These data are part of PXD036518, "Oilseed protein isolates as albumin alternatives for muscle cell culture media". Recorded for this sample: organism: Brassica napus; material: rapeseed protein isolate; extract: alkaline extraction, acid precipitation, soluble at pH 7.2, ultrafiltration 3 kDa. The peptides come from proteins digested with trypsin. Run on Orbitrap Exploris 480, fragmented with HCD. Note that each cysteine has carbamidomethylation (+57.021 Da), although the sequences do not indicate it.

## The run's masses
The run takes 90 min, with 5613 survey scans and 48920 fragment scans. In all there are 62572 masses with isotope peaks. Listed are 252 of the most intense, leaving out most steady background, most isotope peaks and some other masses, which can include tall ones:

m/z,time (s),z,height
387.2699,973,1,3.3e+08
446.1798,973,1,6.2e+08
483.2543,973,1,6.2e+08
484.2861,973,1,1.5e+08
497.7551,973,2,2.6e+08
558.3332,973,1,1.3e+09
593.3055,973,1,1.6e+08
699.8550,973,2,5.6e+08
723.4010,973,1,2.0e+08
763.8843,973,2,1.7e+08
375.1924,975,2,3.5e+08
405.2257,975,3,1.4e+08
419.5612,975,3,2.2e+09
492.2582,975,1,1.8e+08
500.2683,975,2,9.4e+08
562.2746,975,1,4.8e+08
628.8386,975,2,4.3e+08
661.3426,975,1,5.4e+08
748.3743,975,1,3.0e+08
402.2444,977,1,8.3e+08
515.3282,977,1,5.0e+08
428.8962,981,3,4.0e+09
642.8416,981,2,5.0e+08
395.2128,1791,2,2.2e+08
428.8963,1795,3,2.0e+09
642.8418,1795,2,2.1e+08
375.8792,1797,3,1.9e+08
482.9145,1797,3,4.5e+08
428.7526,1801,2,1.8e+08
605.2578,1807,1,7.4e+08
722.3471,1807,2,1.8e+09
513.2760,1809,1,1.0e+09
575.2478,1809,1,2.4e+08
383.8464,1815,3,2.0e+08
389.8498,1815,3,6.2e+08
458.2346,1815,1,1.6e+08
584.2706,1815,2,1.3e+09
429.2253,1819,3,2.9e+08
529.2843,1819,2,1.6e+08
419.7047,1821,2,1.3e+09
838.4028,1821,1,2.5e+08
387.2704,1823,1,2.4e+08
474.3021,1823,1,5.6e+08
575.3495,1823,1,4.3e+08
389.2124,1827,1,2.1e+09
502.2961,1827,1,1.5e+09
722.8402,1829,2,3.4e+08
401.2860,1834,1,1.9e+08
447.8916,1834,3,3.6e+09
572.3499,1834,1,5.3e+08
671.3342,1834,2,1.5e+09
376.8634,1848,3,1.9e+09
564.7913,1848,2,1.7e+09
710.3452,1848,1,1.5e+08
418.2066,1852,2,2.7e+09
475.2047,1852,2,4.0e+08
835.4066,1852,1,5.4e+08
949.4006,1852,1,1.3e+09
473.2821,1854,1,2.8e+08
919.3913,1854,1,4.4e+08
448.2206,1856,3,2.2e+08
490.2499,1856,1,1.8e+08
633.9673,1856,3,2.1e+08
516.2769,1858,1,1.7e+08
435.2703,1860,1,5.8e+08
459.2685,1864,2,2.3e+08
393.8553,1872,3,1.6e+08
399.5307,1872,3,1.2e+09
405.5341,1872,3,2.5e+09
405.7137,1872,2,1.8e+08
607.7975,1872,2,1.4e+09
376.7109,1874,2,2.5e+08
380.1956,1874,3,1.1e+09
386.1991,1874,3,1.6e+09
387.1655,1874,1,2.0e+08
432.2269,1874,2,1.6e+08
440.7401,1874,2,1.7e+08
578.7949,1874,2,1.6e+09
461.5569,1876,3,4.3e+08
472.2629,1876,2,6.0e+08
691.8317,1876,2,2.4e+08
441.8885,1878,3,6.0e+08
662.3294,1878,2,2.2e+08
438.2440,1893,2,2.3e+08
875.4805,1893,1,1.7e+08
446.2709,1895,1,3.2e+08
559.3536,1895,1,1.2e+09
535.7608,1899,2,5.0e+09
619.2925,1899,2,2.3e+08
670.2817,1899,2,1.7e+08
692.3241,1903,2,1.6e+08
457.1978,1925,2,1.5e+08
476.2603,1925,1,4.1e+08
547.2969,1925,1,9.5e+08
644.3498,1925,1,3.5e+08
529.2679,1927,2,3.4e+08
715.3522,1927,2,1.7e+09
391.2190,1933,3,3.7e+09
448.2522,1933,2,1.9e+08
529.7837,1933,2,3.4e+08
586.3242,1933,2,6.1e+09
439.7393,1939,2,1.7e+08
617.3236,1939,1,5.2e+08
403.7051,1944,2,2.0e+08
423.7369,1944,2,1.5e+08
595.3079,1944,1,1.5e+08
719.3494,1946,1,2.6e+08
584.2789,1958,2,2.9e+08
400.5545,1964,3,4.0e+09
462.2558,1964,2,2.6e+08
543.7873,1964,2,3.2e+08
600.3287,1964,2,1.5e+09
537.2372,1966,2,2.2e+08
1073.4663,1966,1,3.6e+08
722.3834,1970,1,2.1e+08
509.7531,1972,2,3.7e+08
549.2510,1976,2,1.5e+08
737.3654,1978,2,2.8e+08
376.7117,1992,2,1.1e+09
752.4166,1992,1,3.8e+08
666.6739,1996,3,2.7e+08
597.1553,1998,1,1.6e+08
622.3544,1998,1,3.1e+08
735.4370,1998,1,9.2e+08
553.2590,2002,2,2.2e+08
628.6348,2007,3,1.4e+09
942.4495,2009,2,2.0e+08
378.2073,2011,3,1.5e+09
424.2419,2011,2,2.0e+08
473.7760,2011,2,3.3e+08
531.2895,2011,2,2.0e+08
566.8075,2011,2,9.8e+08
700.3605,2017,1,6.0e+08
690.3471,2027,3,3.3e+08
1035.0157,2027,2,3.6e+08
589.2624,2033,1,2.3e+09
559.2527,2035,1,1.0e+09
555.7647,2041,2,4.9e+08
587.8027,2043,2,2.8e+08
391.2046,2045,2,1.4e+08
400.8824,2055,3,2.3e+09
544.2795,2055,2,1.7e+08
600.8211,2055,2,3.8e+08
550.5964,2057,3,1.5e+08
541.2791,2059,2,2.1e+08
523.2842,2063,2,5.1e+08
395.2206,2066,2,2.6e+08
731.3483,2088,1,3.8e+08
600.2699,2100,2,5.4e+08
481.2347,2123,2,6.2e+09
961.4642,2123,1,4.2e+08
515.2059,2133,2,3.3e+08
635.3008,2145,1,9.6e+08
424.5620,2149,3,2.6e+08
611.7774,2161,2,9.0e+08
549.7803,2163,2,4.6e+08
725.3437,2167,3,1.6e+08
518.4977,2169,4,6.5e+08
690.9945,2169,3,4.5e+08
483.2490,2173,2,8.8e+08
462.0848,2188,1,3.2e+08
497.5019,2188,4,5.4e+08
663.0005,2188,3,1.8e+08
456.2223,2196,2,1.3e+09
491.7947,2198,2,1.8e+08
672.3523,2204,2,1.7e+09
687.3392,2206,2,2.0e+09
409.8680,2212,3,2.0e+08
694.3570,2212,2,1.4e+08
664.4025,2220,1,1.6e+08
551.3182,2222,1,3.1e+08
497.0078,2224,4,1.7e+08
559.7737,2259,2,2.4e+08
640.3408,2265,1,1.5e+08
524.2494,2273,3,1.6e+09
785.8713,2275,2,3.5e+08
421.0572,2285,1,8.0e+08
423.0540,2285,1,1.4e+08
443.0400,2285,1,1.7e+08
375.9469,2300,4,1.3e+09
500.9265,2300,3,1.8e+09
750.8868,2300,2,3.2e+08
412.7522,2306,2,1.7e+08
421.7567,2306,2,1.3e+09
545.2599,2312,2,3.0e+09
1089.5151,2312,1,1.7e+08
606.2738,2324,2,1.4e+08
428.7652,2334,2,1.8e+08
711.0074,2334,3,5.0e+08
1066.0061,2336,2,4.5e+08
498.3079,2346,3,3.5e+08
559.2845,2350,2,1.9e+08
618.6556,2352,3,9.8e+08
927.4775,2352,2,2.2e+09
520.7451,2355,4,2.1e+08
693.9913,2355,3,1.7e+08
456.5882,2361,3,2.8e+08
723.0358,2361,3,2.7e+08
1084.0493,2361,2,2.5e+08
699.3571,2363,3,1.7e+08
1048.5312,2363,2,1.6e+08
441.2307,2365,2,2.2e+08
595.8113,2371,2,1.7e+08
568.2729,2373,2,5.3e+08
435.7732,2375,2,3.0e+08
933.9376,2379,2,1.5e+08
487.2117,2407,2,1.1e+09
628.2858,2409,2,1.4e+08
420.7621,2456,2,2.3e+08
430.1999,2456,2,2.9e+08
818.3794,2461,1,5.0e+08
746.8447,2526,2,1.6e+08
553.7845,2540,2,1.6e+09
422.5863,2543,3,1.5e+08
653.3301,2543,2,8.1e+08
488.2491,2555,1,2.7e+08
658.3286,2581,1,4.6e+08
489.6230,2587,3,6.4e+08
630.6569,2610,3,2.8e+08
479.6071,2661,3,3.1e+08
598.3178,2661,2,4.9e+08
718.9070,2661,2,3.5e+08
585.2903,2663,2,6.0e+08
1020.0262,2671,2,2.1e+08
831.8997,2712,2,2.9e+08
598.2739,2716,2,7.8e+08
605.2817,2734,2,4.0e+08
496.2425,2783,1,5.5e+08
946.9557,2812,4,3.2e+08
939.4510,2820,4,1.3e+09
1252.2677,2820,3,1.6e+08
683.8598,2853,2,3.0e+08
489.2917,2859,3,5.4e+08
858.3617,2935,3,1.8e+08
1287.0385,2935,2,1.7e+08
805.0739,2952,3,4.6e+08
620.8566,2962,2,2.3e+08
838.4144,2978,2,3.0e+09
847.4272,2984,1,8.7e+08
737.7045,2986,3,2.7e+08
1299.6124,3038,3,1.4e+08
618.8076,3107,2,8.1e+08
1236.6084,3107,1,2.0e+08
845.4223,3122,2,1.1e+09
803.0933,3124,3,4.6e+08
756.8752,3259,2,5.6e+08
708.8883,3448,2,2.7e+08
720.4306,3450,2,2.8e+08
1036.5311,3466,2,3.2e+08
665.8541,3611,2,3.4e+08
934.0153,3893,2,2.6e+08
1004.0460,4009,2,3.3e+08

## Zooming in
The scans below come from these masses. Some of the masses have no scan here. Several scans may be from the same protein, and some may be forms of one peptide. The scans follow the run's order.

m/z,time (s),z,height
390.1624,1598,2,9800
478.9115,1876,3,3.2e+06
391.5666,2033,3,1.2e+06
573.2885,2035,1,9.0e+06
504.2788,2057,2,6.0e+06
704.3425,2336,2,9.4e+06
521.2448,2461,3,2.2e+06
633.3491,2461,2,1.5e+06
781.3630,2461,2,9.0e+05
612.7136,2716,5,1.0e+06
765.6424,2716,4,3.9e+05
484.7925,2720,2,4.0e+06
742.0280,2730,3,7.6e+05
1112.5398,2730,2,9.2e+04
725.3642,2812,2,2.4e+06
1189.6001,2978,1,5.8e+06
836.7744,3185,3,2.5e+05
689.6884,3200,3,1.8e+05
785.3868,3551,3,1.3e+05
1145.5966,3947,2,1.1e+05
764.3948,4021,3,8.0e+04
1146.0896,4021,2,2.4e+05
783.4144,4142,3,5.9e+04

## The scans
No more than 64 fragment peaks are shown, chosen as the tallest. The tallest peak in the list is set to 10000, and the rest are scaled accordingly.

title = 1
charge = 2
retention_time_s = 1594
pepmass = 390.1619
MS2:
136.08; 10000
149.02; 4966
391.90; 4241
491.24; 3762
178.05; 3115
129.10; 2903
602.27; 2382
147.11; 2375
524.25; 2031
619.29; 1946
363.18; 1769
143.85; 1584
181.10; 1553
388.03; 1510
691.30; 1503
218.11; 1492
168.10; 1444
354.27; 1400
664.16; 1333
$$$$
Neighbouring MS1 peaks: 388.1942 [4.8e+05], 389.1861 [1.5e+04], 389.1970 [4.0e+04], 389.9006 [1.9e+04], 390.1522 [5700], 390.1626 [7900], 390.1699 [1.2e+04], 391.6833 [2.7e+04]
What each peak is: none made
Ranked matches: none found

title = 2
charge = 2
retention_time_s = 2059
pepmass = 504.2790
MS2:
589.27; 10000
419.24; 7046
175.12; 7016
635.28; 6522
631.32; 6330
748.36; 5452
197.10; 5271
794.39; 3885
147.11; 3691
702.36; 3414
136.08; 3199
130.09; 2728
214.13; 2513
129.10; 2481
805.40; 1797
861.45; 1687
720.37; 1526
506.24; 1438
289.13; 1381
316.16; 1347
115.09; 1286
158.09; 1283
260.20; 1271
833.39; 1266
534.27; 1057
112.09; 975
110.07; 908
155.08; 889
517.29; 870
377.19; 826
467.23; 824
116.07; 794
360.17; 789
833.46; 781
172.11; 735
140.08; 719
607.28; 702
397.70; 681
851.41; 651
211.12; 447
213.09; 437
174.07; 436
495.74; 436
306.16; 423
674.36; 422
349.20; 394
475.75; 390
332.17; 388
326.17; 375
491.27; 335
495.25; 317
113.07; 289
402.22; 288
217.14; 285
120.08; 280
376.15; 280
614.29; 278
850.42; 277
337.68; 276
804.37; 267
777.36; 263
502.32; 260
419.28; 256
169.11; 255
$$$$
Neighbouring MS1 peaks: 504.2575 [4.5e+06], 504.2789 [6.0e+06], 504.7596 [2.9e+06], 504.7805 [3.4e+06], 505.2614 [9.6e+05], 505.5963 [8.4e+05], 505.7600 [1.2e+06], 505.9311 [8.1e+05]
What each peak is:
ion	m/z
imm. R-NH3	112.09
y(1)-H2O	129.10
y(1)-NH3	130.09
imm. Y	136.08
y(1)	147.11
b(2)-NH3	211.12
y(2)	260.20
y(4)	502.32
b(4)	506.24
a(5)	607.28
b(5)	635.28
a(6)	720.37
b(6)	748.36
b(7)	861.45
Ranked matches:
1) ARYDEIIK 55%
Looks chimeric with: GRYPDIMR/2 at m/z 504.26, with y(1) 175.12, b(2) 214.13, y(2) 306.16, b(3) 377.19, y(3) 419.24, y(4) 534.27, b(5) 589.27, y(5) 631.32, b(6) 702.36, y(6) 794.39

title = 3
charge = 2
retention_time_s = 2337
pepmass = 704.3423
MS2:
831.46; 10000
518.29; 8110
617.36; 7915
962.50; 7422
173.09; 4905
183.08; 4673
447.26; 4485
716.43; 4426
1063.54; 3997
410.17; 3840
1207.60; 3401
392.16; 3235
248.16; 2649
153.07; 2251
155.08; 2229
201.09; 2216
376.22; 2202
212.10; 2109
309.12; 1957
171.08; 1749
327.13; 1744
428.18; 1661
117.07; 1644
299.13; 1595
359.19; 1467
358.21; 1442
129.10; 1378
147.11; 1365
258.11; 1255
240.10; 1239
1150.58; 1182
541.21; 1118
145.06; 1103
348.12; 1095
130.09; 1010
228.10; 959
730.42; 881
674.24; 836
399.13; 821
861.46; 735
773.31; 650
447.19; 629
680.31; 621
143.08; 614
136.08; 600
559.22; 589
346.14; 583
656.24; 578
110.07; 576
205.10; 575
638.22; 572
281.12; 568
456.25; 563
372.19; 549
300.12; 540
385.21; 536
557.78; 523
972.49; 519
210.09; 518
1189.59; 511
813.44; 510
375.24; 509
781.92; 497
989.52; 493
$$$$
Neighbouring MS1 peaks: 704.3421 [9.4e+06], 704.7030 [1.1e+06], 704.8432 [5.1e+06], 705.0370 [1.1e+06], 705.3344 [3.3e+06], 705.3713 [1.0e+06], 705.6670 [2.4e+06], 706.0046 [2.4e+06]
What each peak is:
ion	m/z
internal GS-CO	117.07
y(1)-H2O	129.10
y(1)-NH3	130.09
internal AA	143.08
internal GS	145.06
y(1)	147.11
a(2)	173.09
b(2)-H2O	183.08
b(2)	201.09
b(3)-H2O	240.10
y(2)	248.16
b(3)	258.11
b(4)-H2O	327.13
internal MDV	346.14
internal TMD	348.12
y(3)-H2O	358.21
y(3)-NH3	359.19
internal AAQT	372.19
y(3)	376.22
internal DVVA	385.21
b(5)-H2O	428.18
internal TMDV	447.19
y(4)	447.26
y(5)	518.29
b(6)-H2O	559.22
y(6)	617.36
b(7)-H2O	674.24
y(7)	716.43
b(8)-H2O	773.31
y(8)-H2O	813.44
y(8)	831.46
y(9)	962.50
y(10)	1063.54
y(11)	1150.58
y(12)-H2O	1189.59
y(12)	1207.60
Ranked matches:
1) EAGSTMDVVAAQTK 99%

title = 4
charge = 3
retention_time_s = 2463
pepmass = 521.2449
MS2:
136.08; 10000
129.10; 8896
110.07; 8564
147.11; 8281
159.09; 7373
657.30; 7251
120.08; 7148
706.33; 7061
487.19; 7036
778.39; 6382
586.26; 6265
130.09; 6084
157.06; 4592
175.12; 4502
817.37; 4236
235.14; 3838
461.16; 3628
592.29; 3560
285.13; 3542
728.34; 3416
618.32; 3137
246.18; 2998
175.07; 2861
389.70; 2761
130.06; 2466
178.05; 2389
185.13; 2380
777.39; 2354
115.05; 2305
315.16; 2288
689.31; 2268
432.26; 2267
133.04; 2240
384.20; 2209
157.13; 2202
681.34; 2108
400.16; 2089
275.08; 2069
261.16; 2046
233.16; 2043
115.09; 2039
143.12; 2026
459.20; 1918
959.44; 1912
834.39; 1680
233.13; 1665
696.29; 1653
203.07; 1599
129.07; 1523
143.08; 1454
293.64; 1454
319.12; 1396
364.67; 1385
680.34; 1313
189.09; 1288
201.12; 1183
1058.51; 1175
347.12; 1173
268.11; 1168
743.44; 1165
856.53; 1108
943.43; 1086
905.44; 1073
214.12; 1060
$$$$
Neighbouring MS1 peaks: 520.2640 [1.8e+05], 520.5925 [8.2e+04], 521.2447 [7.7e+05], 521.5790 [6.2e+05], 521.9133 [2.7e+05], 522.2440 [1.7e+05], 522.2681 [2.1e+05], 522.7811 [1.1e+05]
What each peak is:
ion	m/z
imm. H	110.07
internal AA-CO	115.09
imm. F	120.08
y(1)-H2O	129.10
y(1)-NH3	130.09
imm. C(cam)	133.04
internal AA	143.08
y(1)	147.11
imm. W	159.09
a(2)	175.07
b(2)	203.07
y(2)	246.18
internal NC	275.08
internal FH	285.13
b(5)^2	293.64
internal CW-CO	319.12
internal CW	347.12
b(7)^2	364.67
internal FHV	384.20
internal DFH	400.16
y(3)	432.26
a(4)	459.20
internal NCW	461.16
b(4)	487.19
b(5)	586.26
y(4)	592.29
b(6)	657.30
y(11)^2	680.34
y(5)-NH3	689.31
y(5)	706.33
b(7)	728.34
y(6)-NH3	817.37
y(6)	834.39
y(7)	905.44
y(8)-NH3	959.44
y(9)-NH3	1058.51
Ranked matches:
1) SDFHVAAQNCWVK 99%

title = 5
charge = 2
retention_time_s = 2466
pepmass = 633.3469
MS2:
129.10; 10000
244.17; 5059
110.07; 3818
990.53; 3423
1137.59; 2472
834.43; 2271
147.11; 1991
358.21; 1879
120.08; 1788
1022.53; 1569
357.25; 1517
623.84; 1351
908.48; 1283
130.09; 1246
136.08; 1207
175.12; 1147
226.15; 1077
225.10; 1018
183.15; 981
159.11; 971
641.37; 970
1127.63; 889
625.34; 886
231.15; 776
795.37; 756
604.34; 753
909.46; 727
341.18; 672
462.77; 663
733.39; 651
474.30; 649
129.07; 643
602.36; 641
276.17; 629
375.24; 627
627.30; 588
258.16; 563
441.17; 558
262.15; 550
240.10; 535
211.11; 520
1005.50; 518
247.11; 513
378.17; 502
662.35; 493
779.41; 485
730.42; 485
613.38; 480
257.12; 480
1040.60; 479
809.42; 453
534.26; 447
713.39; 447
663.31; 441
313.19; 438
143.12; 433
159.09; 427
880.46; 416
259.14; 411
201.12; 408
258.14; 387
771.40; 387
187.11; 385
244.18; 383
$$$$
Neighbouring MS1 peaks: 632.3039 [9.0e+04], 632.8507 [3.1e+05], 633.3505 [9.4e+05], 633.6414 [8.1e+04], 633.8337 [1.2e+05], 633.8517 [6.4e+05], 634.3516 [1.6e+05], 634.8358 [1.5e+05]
What each peak is:
ion	m/z
imm. F	120.08
y(1)-H2O	129.10
y(1)-NH3	130.09
y(1)	147.11
y(2)-H2O	226.15
y(2)	244.17
internal GVT	258.14
b(2)-H2O	258.16
b(2)-NH3	259.14
b(2)	276.17
y(3)-NH3	341.18
y(3)	358.21
internal TEF	378.17
y(5)	604.34
b(6)	662.35
y(6)	733.39
b(7)	809.42
y(7)	834.43
y(9)	990.53
b(9)-NH3	1005.50
b(9)	1022.53
y(10)	1137.59
Ranked matches:
1) KFGVTEFVNPK 99%
Looks chimeric with: HSESPISGLPIK/2 at m/z 632.85, with b(2) 225.10, y(3) 357.25, b(4) 441.17, b(8) 795.37, y(10) 1040.60, y(11) 1127.63

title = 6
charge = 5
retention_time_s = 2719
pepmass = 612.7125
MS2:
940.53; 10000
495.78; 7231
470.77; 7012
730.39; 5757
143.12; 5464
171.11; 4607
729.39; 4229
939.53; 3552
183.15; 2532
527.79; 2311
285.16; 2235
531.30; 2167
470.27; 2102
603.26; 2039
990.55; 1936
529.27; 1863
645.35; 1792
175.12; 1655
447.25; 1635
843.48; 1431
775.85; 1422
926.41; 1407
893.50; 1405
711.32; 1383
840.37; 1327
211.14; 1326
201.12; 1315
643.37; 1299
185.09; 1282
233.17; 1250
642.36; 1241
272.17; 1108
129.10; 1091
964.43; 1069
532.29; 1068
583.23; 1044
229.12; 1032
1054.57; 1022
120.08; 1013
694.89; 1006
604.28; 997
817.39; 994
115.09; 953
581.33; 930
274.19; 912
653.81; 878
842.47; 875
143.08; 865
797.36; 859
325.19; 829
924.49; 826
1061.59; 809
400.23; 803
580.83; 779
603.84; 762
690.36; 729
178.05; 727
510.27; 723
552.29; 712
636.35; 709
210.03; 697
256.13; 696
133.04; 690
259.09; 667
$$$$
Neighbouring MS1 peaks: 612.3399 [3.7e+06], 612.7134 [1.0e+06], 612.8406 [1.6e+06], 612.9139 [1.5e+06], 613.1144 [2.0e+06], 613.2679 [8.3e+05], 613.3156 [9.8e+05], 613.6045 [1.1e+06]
What each peak is:
ion	m/z
a(2)	115.09
imm. C(cam)	133.04
b(2)	143.08
y(1)	175.12
y(2)	274.19
y(7)^2	447.25
y(8)^2	495.78
y(9)^2	531.30
y(10)^2	580.83
y(10)^2 iso1	581.33
y(11)-H2O^2	636.35
y(11)^2	645.35
y(12)^2	694.89
y(7)	893.50
y(8)	990.55
y(9)	1061.59
Ranked matches:
1) AAVCWEAGKPLVMEEVEVAPPQKHEVR 90%
Looks chimeric with: GLNPISIEQPR/2 at m/z 612.34, with b(2) 171.11, y(2) 272.17, b(3) 285.16, y(3) 400.23, y(4) 529.27, y(5) 642.36, y(6) 729.39, y(7) 842.47, y(8) 939.53

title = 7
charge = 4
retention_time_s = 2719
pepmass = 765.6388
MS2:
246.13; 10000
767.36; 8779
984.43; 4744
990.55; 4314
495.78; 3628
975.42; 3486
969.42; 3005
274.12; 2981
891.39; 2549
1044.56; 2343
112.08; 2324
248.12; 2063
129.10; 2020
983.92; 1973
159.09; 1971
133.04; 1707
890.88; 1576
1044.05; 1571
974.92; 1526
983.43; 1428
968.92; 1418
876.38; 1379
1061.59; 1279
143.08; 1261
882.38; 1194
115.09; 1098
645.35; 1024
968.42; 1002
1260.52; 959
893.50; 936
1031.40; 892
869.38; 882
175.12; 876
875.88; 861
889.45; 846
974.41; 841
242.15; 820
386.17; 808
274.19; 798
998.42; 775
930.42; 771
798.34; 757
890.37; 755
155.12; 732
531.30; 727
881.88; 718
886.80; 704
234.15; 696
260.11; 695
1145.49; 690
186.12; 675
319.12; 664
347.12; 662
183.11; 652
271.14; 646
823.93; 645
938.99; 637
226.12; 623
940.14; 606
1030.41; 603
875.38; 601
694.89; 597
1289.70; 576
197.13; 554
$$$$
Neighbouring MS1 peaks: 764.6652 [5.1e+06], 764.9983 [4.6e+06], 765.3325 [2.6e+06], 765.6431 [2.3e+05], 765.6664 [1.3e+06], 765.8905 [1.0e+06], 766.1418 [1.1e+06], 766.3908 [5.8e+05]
The same neutral mass as scan 6, in a different charge state and at about the same time. Recurring here: that scan's y(2), y(7), y(8), y(8)^2, y(9), y(9)^2, y(11)^2 and y(12)^2.
What each peak is:
ion	m/z
a(2)	115.09
imm. C(cam)	133.04
b(2)	143.08
imm. W	159.09
y(1)	175.12
b(3)	242.15
y(2)	274.19
y(8)^2	495.78
y(9)^2	531.30
y(11)^2	645.35
y(12)^2	694.89
y(14)^2	823.93
y(23)^3	886.80
y(15)^2	889.45
y(7)	893.50
y(16)^2	938.99
y(24)^3	940.14
y(8)	990.55
y(18)^2	1044.05
y(9)-NH3	1044.56
y(9)	1061.59
y(11)	1289.70
Ranked matches:
1) AAVCWEAGKPLVMEEVEVAPPQKHEVR 99%

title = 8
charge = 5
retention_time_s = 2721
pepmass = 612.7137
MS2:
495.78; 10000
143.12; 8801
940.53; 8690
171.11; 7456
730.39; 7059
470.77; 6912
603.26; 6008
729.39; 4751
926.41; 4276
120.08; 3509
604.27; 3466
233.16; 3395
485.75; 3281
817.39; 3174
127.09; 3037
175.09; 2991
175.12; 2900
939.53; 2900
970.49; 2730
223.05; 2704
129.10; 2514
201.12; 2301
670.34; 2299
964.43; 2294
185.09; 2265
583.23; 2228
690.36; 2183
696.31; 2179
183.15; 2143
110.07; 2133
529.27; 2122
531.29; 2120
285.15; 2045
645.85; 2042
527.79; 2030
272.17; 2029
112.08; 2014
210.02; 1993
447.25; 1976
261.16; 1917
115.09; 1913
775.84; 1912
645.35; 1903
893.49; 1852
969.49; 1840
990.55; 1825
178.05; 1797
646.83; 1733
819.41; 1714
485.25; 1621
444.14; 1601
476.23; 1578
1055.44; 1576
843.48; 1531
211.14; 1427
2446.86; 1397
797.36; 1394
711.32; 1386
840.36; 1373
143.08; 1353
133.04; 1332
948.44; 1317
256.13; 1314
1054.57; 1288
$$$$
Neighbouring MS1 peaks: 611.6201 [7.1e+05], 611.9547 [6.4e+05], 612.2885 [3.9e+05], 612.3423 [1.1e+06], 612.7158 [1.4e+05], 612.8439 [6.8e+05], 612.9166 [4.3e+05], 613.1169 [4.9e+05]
Same precursor as scan 6 and at about the same time. Shared peaks include that scan's b(2), y(1), y(7), y(7)^2, y(8), y(8)^2, y(9)^2 and y(11)^2.
What each peak is:
ion	m/z
imm. H	110.07
a(2)	115.09
imm. C(cam)	133.04
b(2)	143.08
y(1)	175.12
y(7)^2	447.25
y(8)^2	495.78
y(9)^2	531.29
y(11)^2	645.35
y(11)^2 iso1	645.85
y(7)	893.49
y(8)	990.55
Ranked matches:
1) AAVCWEAGKPLVMEEVEVAPPQKHEVR 60%
Looks chimeric with: GLNPISIEQPR/2 at m/z 612.34, with b(2) 171.11, y(2) 272.17, b(3) 285.15, y(4) 529.27, y(6) 729.39, y(8) 939.53

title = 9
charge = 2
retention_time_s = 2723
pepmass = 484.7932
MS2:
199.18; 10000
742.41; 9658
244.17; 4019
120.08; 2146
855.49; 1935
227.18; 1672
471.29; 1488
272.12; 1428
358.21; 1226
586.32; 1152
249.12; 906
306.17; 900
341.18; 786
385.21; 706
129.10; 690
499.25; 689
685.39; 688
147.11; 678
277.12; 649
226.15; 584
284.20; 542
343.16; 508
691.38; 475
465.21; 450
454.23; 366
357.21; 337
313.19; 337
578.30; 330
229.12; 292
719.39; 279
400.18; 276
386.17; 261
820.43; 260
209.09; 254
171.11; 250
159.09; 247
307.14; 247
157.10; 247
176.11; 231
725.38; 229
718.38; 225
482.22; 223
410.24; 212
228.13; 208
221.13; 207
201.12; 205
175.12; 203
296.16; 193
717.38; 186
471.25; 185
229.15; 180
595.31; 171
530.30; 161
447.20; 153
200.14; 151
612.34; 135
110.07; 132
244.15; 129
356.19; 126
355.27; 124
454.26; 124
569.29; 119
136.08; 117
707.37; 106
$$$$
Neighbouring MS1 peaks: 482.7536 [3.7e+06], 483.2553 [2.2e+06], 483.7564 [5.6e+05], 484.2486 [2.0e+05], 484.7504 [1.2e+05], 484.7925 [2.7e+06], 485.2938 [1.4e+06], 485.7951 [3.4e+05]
What each peak is:
ion	m/z
y(1)-H2O	129.10
y(1)	147.11
internal GV	157.10
internal IG	171.11
a(2)	199.18
internal LN-CO	200.14
internal DL-CO	201.12
y(2)-H2O	226.15
b(2)	227.18
internal LN	228.13
internal DL	229.12
y(2)	244.17
internal GVD	272.12
b(3)	284.20
y(3)-NH3	341.18
internal DLN	343.16
y(3)	358.21
internal IGVD	385.21
y(4)-NH3	454.26
y(4)	471.29
y(5)-NH3	569.29
y(5)	586.32
y(6)	685.39
y(7)-NH3	725.38
y(7)	742.41
y(8)	855.49
Ranked matches:
1) IIGVDLNPK 99%

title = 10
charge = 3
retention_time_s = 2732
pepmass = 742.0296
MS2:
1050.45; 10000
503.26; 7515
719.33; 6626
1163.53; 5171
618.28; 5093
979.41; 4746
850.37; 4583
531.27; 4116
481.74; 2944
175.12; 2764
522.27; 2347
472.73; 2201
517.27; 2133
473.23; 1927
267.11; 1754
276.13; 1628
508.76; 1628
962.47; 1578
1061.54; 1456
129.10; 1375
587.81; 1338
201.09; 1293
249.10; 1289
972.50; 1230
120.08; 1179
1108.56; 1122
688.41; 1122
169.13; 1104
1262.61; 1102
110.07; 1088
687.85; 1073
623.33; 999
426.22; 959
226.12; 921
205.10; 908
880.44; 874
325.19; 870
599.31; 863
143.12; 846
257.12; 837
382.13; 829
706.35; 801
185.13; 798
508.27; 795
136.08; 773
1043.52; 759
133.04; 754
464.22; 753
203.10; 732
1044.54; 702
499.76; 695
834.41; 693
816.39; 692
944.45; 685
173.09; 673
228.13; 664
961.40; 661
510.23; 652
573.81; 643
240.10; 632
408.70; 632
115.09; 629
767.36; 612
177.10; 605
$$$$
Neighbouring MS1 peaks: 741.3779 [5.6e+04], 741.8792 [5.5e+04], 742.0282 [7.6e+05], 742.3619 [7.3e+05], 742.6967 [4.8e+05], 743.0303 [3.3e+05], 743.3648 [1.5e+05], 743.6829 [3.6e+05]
What each peak is:
ion	m/z
imm. H	110.07
internal AE-CO	173.09
y(1)	175.12
internal IA	185.13
internal AE	201.09
internal VQ	228.13
b(2)-H2O	249.10
internal QQ	257.12
b(2)	267.11
internal PVQ	325.19
b(3)	382.13
b(7)-H2O^2	408.70
b(8)-H2O^2	472.73
b(8)-NH3^2	473.23
b(8)^2	481.74
y(5)	503.26
b(4)	510.23
b(9)-H2O^2	522.27
b(9)^2	531.27
b(10)^2	587.81
y(6)	618.28
b(11)^2	623.33
b(12)^2	687.85
b(6)	706.35
y(7)	719.33
b(7)-H2O	816.39
b(7)	834.41
y(8)	850.37
b(8)-H2O	944.45
y(9)-H2O	961.40
b(8)	962.47
y(9)	979.41
b(9)-H2O	1043.52
y(10)	1050.45
b(9)	1061.54
y(11)	1163.53
y(12)	1262.61
Ranked matches:
1) EHDKPVQQVIAEMTN(+0.98)GGVDR 99%

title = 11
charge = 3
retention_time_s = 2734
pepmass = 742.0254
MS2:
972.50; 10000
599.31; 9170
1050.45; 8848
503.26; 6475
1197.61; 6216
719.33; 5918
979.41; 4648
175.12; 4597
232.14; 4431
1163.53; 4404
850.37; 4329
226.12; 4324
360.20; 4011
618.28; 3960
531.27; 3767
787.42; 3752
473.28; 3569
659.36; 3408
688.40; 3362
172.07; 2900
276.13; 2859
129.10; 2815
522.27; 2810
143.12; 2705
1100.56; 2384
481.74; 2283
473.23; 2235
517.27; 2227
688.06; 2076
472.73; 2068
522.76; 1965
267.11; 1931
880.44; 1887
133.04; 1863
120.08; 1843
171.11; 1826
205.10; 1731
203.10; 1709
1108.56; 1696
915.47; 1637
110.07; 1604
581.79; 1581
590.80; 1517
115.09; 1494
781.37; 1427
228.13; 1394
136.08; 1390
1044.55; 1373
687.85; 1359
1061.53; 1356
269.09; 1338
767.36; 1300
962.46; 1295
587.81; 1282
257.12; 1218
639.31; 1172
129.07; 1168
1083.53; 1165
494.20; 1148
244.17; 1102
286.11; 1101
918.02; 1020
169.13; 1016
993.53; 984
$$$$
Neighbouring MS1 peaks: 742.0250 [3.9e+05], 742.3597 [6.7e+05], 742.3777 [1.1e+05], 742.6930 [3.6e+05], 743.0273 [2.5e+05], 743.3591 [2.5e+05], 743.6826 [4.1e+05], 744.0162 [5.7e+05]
The same precursor as scan 10 and at about the same time. Shared peaks include that scan's y(1), y(5), y(6), y(7), y(8), y(9), y(10) and y(11).
What each peak is:
ion	m/z
imm. H	110.07
y(1)	175.12
b(2)	267.11
b(8)-H2O^2	472.73
b(8)-H2O^2 iso1	473.23
b(8)^2	481.74
y(5)	503.26
b(9)-H2O^2	522.27
b(9)-NH3^2	522.76
b(9)^2	531.27
b(10)^2	587.81
y(6)	618.28
b(12)^2	687.85
y(7)	719.33
y(8)	850.37
b(8)	962.46
y(9)	979.41
y(10)	1050.45
b(9)	1061.53
y(11)	1163.53
Ranked matches:
1) EHDKPVQQVIAEMTN(+0.98)GGVDR 99%

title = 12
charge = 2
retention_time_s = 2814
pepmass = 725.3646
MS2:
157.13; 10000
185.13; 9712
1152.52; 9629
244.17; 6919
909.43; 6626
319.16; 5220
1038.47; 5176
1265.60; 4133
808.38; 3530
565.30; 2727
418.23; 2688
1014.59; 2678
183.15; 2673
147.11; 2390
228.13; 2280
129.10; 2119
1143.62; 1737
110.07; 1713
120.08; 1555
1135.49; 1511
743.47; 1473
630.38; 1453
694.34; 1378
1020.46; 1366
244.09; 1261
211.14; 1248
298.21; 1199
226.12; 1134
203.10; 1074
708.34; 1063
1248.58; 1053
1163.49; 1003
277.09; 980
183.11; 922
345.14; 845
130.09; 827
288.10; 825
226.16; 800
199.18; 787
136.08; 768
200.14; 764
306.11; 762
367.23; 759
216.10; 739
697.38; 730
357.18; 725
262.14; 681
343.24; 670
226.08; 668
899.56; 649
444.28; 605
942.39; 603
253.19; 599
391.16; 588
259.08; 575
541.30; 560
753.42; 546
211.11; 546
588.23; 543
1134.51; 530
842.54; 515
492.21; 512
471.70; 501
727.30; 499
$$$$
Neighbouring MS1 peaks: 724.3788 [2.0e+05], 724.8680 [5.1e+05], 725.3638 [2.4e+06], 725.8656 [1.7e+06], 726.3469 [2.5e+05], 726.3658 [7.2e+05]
What each peak is:
ion	m/z
imm. F	120.08
y(1)-H2O	129.10
y(1)-NH3	130.09
y(1)	147.11
a(2)	157.13
b(2)	185.13
internal LN-CO	200.14
internal TN	216.10
internal NE-H2O	226.08
internal LN	228.13
internal NE	244.09
y(2)	262.14
b(3)	298.21
y(3)	319.16
internal NET	345.14
internal LNE	357.18
internal NEF	391.16
y(4)	418.23
internal TNEF	492.21
b(5)	541.30
y(5)	565.30
y(6)	694.34
y(7)	808.38
y(8)	909.43
y(9)-H2O	1020.46
y(9)	1038.47
y(10)-H2O	1134.51
y(10)-NH3	1135.49
y(10)	1152.52
y(11)-NH3	1248.58
y(11)	1265.60
Ranked matches:
1) ALLNETNEFVGDK 99%

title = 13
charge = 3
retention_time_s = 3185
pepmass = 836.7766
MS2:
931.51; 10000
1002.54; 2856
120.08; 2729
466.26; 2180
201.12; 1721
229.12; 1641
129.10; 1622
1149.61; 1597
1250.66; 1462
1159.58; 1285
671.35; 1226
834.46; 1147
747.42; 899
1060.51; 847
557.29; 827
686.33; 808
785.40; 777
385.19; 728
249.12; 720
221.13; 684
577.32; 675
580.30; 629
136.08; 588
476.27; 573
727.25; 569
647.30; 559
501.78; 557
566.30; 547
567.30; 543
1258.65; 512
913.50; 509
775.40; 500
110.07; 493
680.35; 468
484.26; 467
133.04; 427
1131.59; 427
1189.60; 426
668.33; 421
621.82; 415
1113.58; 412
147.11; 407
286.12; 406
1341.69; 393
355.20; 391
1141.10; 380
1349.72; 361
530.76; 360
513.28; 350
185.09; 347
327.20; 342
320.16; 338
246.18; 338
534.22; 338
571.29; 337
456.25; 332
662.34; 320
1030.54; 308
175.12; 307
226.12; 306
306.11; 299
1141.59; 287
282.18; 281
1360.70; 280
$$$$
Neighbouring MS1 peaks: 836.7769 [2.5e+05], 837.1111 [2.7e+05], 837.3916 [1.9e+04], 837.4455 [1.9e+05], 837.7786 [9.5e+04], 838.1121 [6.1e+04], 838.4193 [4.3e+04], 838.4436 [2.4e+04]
What each peak is:
ion	m/z
imm. F	120.08
y(1)-H2O	129.10
y(1)	147.11
internal PS	185.09
a(2)	201.12
internal TF-CO	221.13
b(2)	229.12
y(2)	246.18
internal TF	249.12
internal PGM	286.12
internal TGM(+15.99)	306.11
internal TFA	320.16
internal PSGL	355.20
internal PGMV	385.19
internal PSGLT	456.25
y(9)^2	466.26
y(4)	476.27
internal PGMVV	484.26
y(10)^2	501.78
b(10)^2	530.76
b(5)	534.22
internal PSGLTT	557.29
b(11)-H2O^2	571.29
y(5)	577.32
b(11)^2	580.30
b(6)	647.30
b(13)-H2O^2	671.35
b(13)^2	680.35
y(7)	747.42
b(7)	775.40
y(8)	834.46
y(9)-H2O	913.50
y(9)	931.51
y(10)	1002.54
b(10)	1060.51
a(11)	1131.59
y(11)	1149.61
b(11)	1159.58
y(12)	1250.66
b(12)	1258.65
b(13)-H2O	1341.69
y(13)	1349.72
Ranked matches:
1) VETGM(+15.99)LKPGMVVTFAPSGLTTEVK 99%

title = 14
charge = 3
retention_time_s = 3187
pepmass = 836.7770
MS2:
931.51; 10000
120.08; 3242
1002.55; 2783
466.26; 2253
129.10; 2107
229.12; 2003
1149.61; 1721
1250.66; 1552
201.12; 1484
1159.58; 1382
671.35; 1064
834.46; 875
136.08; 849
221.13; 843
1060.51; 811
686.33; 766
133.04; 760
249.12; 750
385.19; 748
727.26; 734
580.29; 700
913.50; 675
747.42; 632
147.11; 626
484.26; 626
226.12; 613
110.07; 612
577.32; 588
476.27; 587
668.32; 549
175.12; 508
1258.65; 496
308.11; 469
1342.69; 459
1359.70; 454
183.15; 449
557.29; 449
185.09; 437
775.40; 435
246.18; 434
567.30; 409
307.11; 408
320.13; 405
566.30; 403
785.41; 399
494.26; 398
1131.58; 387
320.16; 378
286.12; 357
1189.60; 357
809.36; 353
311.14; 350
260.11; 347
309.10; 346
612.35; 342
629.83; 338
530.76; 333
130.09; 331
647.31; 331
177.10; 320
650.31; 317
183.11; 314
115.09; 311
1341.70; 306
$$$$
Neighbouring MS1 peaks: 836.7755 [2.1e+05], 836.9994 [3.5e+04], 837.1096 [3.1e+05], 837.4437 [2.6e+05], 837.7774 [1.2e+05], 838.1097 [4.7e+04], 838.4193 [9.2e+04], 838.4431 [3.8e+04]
Same precursor as scan 13 and at about the same time. Shared peaks include that scan's y(5), y(7), y(8), y(9), y(9)^2, y(10), y(11) and y(12).
What each peak is:
ion	m/z
imm. F	120.08
y(1)-H2O	129.10
y(1)-NH3	130.09
y(1)	147.11
internal PS	185.09
a(2)	201.12
internal TF-CO	221.13
b(2)	229.12
y(2)	246.18
internal TF	249.12
internal PGM	286.12
internal TFA	320.16
internal PGMV	385.19
y(9)^2	466.26
y(4)	476.27
internal PGMVV	484.26
b(10)^2	530.76
internal PSGLTT	557.29
y(5)	577.32
b(11)^2	580.29
b(12)^2	629.83
b(6)	647.31
b(13)-H2O^2	671.35
y(7)	747.42
b(7)	775.40
y(8)	834.46
y(9)-H2O	913.50
y(9)	931.51
y(10)	1002.55
b(10)	1060.51
a(11)	1131.58
y(11)	1149.61
b(11)	1159.58
y(12)	1250.66
b(12)	1258.65
b(13)-H2O	1341.70
b(13)-H2O iso1	1342.69
b(13)	1359.70
Ranked matches:
1) VETGM(+15.99)LKPGMVVTFAPSGLTTEVK 98%

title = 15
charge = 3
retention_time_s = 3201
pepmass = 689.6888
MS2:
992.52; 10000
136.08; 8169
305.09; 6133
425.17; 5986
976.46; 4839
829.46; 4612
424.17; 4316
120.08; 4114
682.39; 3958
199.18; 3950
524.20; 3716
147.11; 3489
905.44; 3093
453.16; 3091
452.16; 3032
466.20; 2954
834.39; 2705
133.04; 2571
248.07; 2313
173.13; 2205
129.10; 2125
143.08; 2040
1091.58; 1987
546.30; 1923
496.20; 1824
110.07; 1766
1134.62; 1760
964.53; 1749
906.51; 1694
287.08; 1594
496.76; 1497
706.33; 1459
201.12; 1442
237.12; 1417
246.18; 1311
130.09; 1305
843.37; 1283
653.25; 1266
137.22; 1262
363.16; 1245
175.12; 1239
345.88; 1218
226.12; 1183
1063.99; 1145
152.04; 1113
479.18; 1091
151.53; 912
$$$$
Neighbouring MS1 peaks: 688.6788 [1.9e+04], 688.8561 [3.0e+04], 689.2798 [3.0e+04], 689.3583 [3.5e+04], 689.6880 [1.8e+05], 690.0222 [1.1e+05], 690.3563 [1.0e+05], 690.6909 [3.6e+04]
What each peak is:
ion	m/z
imm. F	120.08
y(1)-H2O	129.10
y(1)-NH3	130.09
imm. C(cam)	133.04
imm. Y	136.08
internal AA	143.08
y(1)	147.11
a(2)	173.13
b(2)	201.12
y(2)	246.18
b(8)^2	496.76
b(9)^2	546.30
b(6)	682.39
y(5)	706.33
b(7)	829.46
y(6)	834.39
y(7)	905.44
a(8)	964.53
y(8)	976.46
b(8)	992.52
b(9)	1091.58
Ranked matches:
1) SILRPDFYVAAQNCWVK 99%

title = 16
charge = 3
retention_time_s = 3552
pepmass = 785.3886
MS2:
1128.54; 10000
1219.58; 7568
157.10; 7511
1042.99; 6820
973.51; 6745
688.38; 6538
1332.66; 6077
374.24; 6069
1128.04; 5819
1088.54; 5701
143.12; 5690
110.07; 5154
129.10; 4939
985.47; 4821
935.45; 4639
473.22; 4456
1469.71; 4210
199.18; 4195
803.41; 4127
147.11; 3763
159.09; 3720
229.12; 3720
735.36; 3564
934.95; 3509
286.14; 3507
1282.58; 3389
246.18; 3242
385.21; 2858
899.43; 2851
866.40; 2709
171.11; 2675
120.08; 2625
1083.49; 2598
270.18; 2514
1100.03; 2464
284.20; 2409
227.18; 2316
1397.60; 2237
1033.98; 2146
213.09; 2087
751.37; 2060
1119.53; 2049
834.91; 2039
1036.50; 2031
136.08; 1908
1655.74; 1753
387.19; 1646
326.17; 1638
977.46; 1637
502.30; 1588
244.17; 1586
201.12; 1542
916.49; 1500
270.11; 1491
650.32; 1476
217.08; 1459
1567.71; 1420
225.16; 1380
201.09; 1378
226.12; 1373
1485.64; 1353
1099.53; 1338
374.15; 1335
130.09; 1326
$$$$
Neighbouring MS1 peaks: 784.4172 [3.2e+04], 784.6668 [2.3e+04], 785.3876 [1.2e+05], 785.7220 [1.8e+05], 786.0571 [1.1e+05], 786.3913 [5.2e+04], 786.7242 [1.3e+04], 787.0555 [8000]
What each peak is:
ion	m/z
imm. H	110.07
a(2)	129.10
y(1)-NH3	130.09
internal GL-CO	143.12
y(1)	147.11
b(2)	157.10
imm. W	159.09
internal GL	171.11
internal AE	201.09
internal LD-CO	201.12
internal DT	217.08
internal LD	229.12
y(2)	246.18
b(3)	270.18
internal GLD	286.14
y(4)	374.24
b(4)	385.21
internal GLDT	387.19
y(5)	502.30
y(6)	688.38
y(13)^2	735.36
y(7)	803.41
y(15)^2	834.91
y(16)^2	899.43
y(8)	916.49
y(17)^2	934.95
y(17)^2 iso1	935.45
y(9)	973.51
y(18)^2	985.47
y(19)-H2O^2	1033.98
y(19)^2	1042.99
y(10)	1088.54
y(20)^2	1099.53
y(20)^2 iso1	1100.03
y(21)-NH3^2	1119.53
y(21)^2	1128.04
y(21)^2 iso1	1128.54
y(11)	1219.58
y(12)	1332.66
y(13)	1469.71
Ranked matches:
1) VGLDTAEAQHLMDGLDWQGAVK 99%

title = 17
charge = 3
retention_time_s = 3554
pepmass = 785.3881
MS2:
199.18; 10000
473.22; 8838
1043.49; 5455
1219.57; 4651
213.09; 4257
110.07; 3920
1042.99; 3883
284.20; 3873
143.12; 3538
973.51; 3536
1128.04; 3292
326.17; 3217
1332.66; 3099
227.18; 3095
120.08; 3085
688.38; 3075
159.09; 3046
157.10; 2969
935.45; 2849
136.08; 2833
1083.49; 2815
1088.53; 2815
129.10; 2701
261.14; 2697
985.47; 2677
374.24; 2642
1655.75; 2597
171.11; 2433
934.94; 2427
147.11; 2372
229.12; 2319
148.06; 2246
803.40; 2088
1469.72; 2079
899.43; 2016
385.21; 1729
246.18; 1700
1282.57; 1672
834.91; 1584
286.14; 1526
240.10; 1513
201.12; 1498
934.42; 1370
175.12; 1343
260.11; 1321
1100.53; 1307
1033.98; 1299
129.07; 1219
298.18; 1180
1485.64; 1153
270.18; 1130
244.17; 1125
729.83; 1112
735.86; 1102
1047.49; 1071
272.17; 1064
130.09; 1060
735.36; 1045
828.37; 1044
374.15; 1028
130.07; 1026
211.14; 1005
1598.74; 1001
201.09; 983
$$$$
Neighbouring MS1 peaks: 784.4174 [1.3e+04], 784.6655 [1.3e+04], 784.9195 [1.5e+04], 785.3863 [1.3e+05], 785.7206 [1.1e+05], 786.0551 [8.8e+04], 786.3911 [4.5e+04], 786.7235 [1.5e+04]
Same precursor as scan 16 and at about the same time. Shared peaks include that scan's y(13), y(13)^2, y(15)^2, y(16)^2, y(17)^2, y(18)^2, y(19)^2 and y(21)^2.
What each peak is:
ion	m/z
imm. H	110.07
internal GA	129.07
a(2)	129.10
y(1)-NH3	130.09
internal GL-CO	143.12
y(1)	147.11
b(2)	157.10
imm. W	159.09
internal GL	171.11
internal AE	201.09
internal LD-CO	201.12
internal LD	229.12
y(2)	246.18
b(3)	270.18
internal GLD	286.14
y(4)	374.24
b(4)	385.21
y(6)	688.38
y(13)^2	735.36
y(13)^2 iso1	735.86
y(7)	803.40
y(15)^2	834.91
y(16)^2	899.43
y(17)^2	934.94
y(9)	973.51
y(18)^2	985.47
y(19)-H2O^2	1033.98
y(19)^2	1042.99
y(19)^2 iso1	1043.49
y(10)	1088.53
y(21)^2	1128.04
y(11)	1219.57
y(12)	1332.66
y(13)	1469.72
Ranked matches:
1) VGLDTAEAQHLMDGLDWQGAVK 99%

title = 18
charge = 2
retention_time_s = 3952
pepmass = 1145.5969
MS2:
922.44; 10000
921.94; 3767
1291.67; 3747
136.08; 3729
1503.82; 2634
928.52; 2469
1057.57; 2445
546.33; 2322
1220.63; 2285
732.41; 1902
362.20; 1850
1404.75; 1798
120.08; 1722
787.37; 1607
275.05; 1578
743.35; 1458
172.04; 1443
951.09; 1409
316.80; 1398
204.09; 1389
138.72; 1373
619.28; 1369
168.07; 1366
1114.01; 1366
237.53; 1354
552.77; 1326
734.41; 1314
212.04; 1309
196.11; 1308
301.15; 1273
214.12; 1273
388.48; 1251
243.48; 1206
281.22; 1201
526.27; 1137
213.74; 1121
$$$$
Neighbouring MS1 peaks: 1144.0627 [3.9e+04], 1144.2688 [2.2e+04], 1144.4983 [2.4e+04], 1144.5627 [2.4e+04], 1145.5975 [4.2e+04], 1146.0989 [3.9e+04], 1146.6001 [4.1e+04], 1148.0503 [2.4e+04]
What each peak is:
ion	m/z
imm. Y	136.08
b(3)	301.15
y(4)	362.20
y(6)	546.33
y(7)	732.41
b(7)	787.37
y(9)	928.52
y(10)	1057.57
y(11)	1220.63
y(12)	1291.67
y(13)	1404.75
y(14)	1503.82
Ranked matches:
1) VSNWSNVVIAYEPVWAIGTGK 99%

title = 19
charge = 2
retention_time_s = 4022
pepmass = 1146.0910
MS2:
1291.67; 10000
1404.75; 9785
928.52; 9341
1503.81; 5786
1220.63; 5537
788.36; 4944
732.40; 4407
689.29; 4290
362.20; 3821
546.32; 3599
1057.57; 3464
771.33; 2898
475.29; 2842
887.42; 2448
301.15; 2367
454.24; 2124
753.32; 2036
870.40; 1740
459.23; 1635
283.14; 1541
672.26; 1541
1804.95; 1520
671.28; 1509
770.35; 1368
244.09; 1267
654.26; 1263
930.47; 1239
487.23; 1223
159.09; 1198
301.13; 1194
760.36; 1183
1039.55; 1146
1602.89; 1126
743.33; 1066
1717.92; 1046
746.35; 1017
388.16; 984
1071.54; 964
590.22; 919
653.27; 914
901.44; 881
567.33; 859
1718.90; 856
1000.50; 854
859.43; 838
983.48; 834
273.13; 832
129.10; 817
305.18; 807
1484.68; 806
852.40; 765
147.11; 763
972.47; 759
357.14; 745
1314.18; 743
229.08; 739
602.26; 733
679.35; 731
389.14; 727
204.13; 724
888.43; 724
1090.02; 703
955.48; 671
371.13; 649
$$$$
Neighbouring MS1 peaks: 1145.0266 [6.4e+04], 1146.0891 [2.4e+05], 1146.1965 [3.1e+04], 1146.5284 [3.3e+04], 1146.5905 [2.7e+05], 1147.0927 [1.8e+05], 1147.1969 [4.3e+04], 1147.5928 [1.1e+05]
What each peak is:
ion	m/z
y(1)-H2O	129.10
y(1)	147.11
imm. W	159.09
y(2)	204.13
internal NW-CO	273.13
b(3)-H2O	283.14
internal NW	301.13
b(3)	301.15
y(3)	305.18
y(4)	362.20
internal WSD-H2O	371.13
internal SNW	388.16
internal WSD	389.14
internal PVWA	454.24
a(4)	459.23
y(5)	475.29
b(4)	487.23
y(6)	546.32
internal PVWAI	567.33
b(6)-H2O	671.28
b(6)-NH3	672.26
b(6)	689.29
y(7)	732.40
a(7)	760.36
b(7)-H2O	770.35
b(7)-NH3	771.33
b(7)	788.36
b(8)-NH3	870.40
y(9)	928.52
b(9)-NH3	983.48
b(9)	1000.50
y(10)-H2O	1039.55
y(10)	1057.57
b(10)	1071.54
y(11)	1220.63
y(12)	1291.67
y(13)	1404.75
y(14)	1503.81
y(15)	1602.89
y(16)	1717.92
y(17)	1804.95
Ranked matches:
1) VSNWSDVVIAYEPVWAIGTGK 99%

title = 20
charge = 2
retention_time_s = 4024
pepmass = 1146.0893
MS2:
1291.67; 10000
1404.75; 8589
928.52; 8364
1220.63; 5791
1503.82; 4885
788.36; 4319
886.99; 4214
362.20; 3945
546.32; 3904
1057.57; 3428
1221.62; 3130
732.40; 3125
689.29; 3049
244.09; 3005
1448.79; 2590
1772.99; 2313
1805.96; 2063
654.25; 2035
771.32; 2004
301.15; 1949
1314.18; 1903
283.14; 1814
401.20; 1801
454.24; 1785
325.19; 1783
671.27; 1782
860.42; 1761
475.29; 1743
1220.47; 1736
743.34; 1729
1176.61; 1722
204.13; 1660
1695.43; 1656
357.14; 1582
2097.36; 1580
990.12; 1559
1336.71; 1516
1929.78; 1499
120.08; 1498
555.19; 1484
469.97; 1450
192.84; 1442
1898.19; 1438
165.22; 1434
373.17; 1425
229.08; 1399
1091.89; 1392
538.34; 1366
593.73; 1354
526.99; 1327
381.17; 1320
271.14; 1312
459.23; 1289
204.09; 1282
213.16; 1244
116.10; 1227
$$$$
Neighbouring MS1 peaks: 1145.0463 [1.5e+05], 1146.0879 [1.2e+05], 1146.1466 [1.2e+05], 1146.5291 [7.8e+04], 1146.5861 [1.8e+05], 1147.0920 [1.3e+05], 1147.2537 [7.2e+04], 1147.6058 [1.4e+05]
Same precursor as scan 19 and at about the same time. The peaks in common include scan 19's y(6), y(7), y(9), y(10), y(11), y(12), y(13) and y(14).
What each peak is:
ion	m/z
y(2)	204.13
internal VI	213.16
b(3)-H2O	283.14
b(3)	301.15
y(4)	362.20
internal SDVV	401.20
y(5)	475.29
y(6)	546.32
b(6)-H2O	671.27
b(6)	689.29
y(7)	732.40
b(7)-NH3	771.32
b(7)	788.36
y(9)	928.52
y(10)	1057.57
y(11)	1220.63
y(12)	1291.67
y(13)	1404.75
y(14)	1503.82
Ranked matches:
1) VSNWSDVVIAYEPVWAIGTGK 99%

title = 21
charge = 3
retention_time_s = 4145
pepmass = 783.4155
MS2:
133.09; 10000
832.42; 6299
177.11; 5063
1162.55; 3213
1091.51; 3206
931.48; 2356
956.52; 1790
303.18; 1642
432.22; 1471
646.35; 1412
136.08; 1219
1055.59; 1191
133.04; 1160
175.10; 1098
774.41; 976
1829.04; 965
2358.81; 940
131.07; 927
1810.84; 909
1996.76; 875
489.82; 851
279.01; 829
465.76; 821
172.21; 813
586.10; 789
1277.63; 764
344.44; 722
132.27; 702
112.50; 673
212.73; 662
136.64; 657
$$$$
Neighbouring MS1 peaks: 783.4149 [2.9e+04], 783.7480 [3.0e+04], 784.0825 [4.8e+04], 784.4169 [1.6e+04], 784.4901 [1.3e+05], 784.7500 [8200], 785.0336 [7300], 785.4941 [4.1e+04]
What each peak is:
ion	m/z
imm. C(cam)	133.04
imm. Y	136.08
y(2)	303.18
y(3)	432.22
y(5)	646.35
y(7)	832.42
y(8)	931.48
b(10)-H2O	956.52
b(11)-H2O	1055.59
y(9)	1091.51
y(10)	1162.55
Ranked matches:
1) VAYALAQGLSVIACVGETLEQR 90%

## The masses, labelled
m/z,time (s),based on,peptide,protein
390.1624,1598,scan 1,no label,-
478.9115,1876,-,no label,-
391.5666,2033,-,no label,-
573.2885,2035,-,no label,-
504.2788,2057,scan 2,ARYDEIIK (uncertain),"Reticulon-like protein (A0ABQ7ZT31), if the peptide is right"
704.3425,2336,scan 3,EAGSTMDVVAAQTK,"Triosephosphate isomerase, cytosolic (A0ABQ8DGN9)"
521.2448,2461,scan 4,SDFHVAAQNCWVK,"a variant or close relative of Triosephosphate isomerase, cytosolic (A0ABQ8DGN9)"
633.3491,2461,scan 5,KFGVTEFVNPK,alcohol dehydrogenase (A0A816QTA4)
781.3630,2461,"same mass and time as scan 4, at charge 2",SDFHVAAQNCWVK,"a variant or close relative of Triosephosphate isomerase, cytosolic (A0ABQ8DGN9)"
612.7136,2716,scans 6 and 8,AAVCWEAGKPLVMEEVEVAPPQKHEVR,alcohol dehydrogenase (A0A816QTA4)
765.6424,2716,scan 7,AAVCWEAGKPLVMEEVEVAPPQKHEVR,alcohol dehydrogenase (A0A816QTA4)
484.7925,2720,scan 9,IIGVDLNPK,alcohol dehydrogenase (A0A816QTA4)
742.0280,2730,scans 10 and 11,EHDKPVQQVIAEMTN(+0.98)GGVDR,alcohol dehydrogenase (A0A816QTA4)
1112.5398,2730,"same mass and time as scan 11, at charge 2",EHDKPVQQVIAEMTN(+0.98)GGVDR,alcohol dehydrogenase (A0A816QTA4)
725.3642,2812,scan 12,ALLNETNEFVGDK,"Triosephosphate isomerase, cytosolic (A0ABQ8DGN9)"
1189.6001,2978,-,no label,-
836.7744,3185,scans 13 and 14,VETGM(+15.99)LKPGMVVTFAPSGLTTEVK,Reticulon-like protein (A0ABQ7ZT31)
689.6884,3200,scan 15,SILRPDFYVAAQNCWVK,"Triosephosphate isomerase, cytosolic (A0ABQ8DGN9)"
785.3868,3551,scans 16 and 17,VGLDTAEAQHLMDGLDWQGAVK,hypothetical protein (A0A078ILX3)
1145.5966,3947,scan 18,VSNWSNVVIAYEPVWAIGTGK,"a variant or close relative of Triosephosphate isomerase, cytosolic (A0ABQ8DGN9)"
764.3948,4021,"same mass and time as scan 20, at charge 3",VSNWSDVVIAYEPVWAIGTGK,"Triosephosphate isomerase, cytosolic (A0ABQ8DGN9)"
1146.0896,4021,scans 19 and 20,VSNWSDVVIAYEPVWAIGTGK,"Triosephosphate isomerase, cytosolic (A0ABQ8DGN9)"
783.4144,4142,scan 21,VAYALAQGLSVIACVGETLEQR,"a variant or close relative of Triosephosphate isomerase, cytosolic (A0ABQ8DGN9)"

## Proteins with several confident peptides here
- Scans 3, 4, 12, 15, 18, 19, 20 and 21: 7 peptides of Triosephosphate isomerase, cytosolic (HID58_014225, A0ABQ8DGN9) or of its close relatives.
- Scans 5, 6, 7, 9, 10 and 11: 4 peptides of alcohol dehydrogenase (DARMORV10_C06P51280.1, A0A816QTA4). These scans cover residues 12-38, 222-230 and 237-267 of its 379 residues. Scan 8 may belong here too.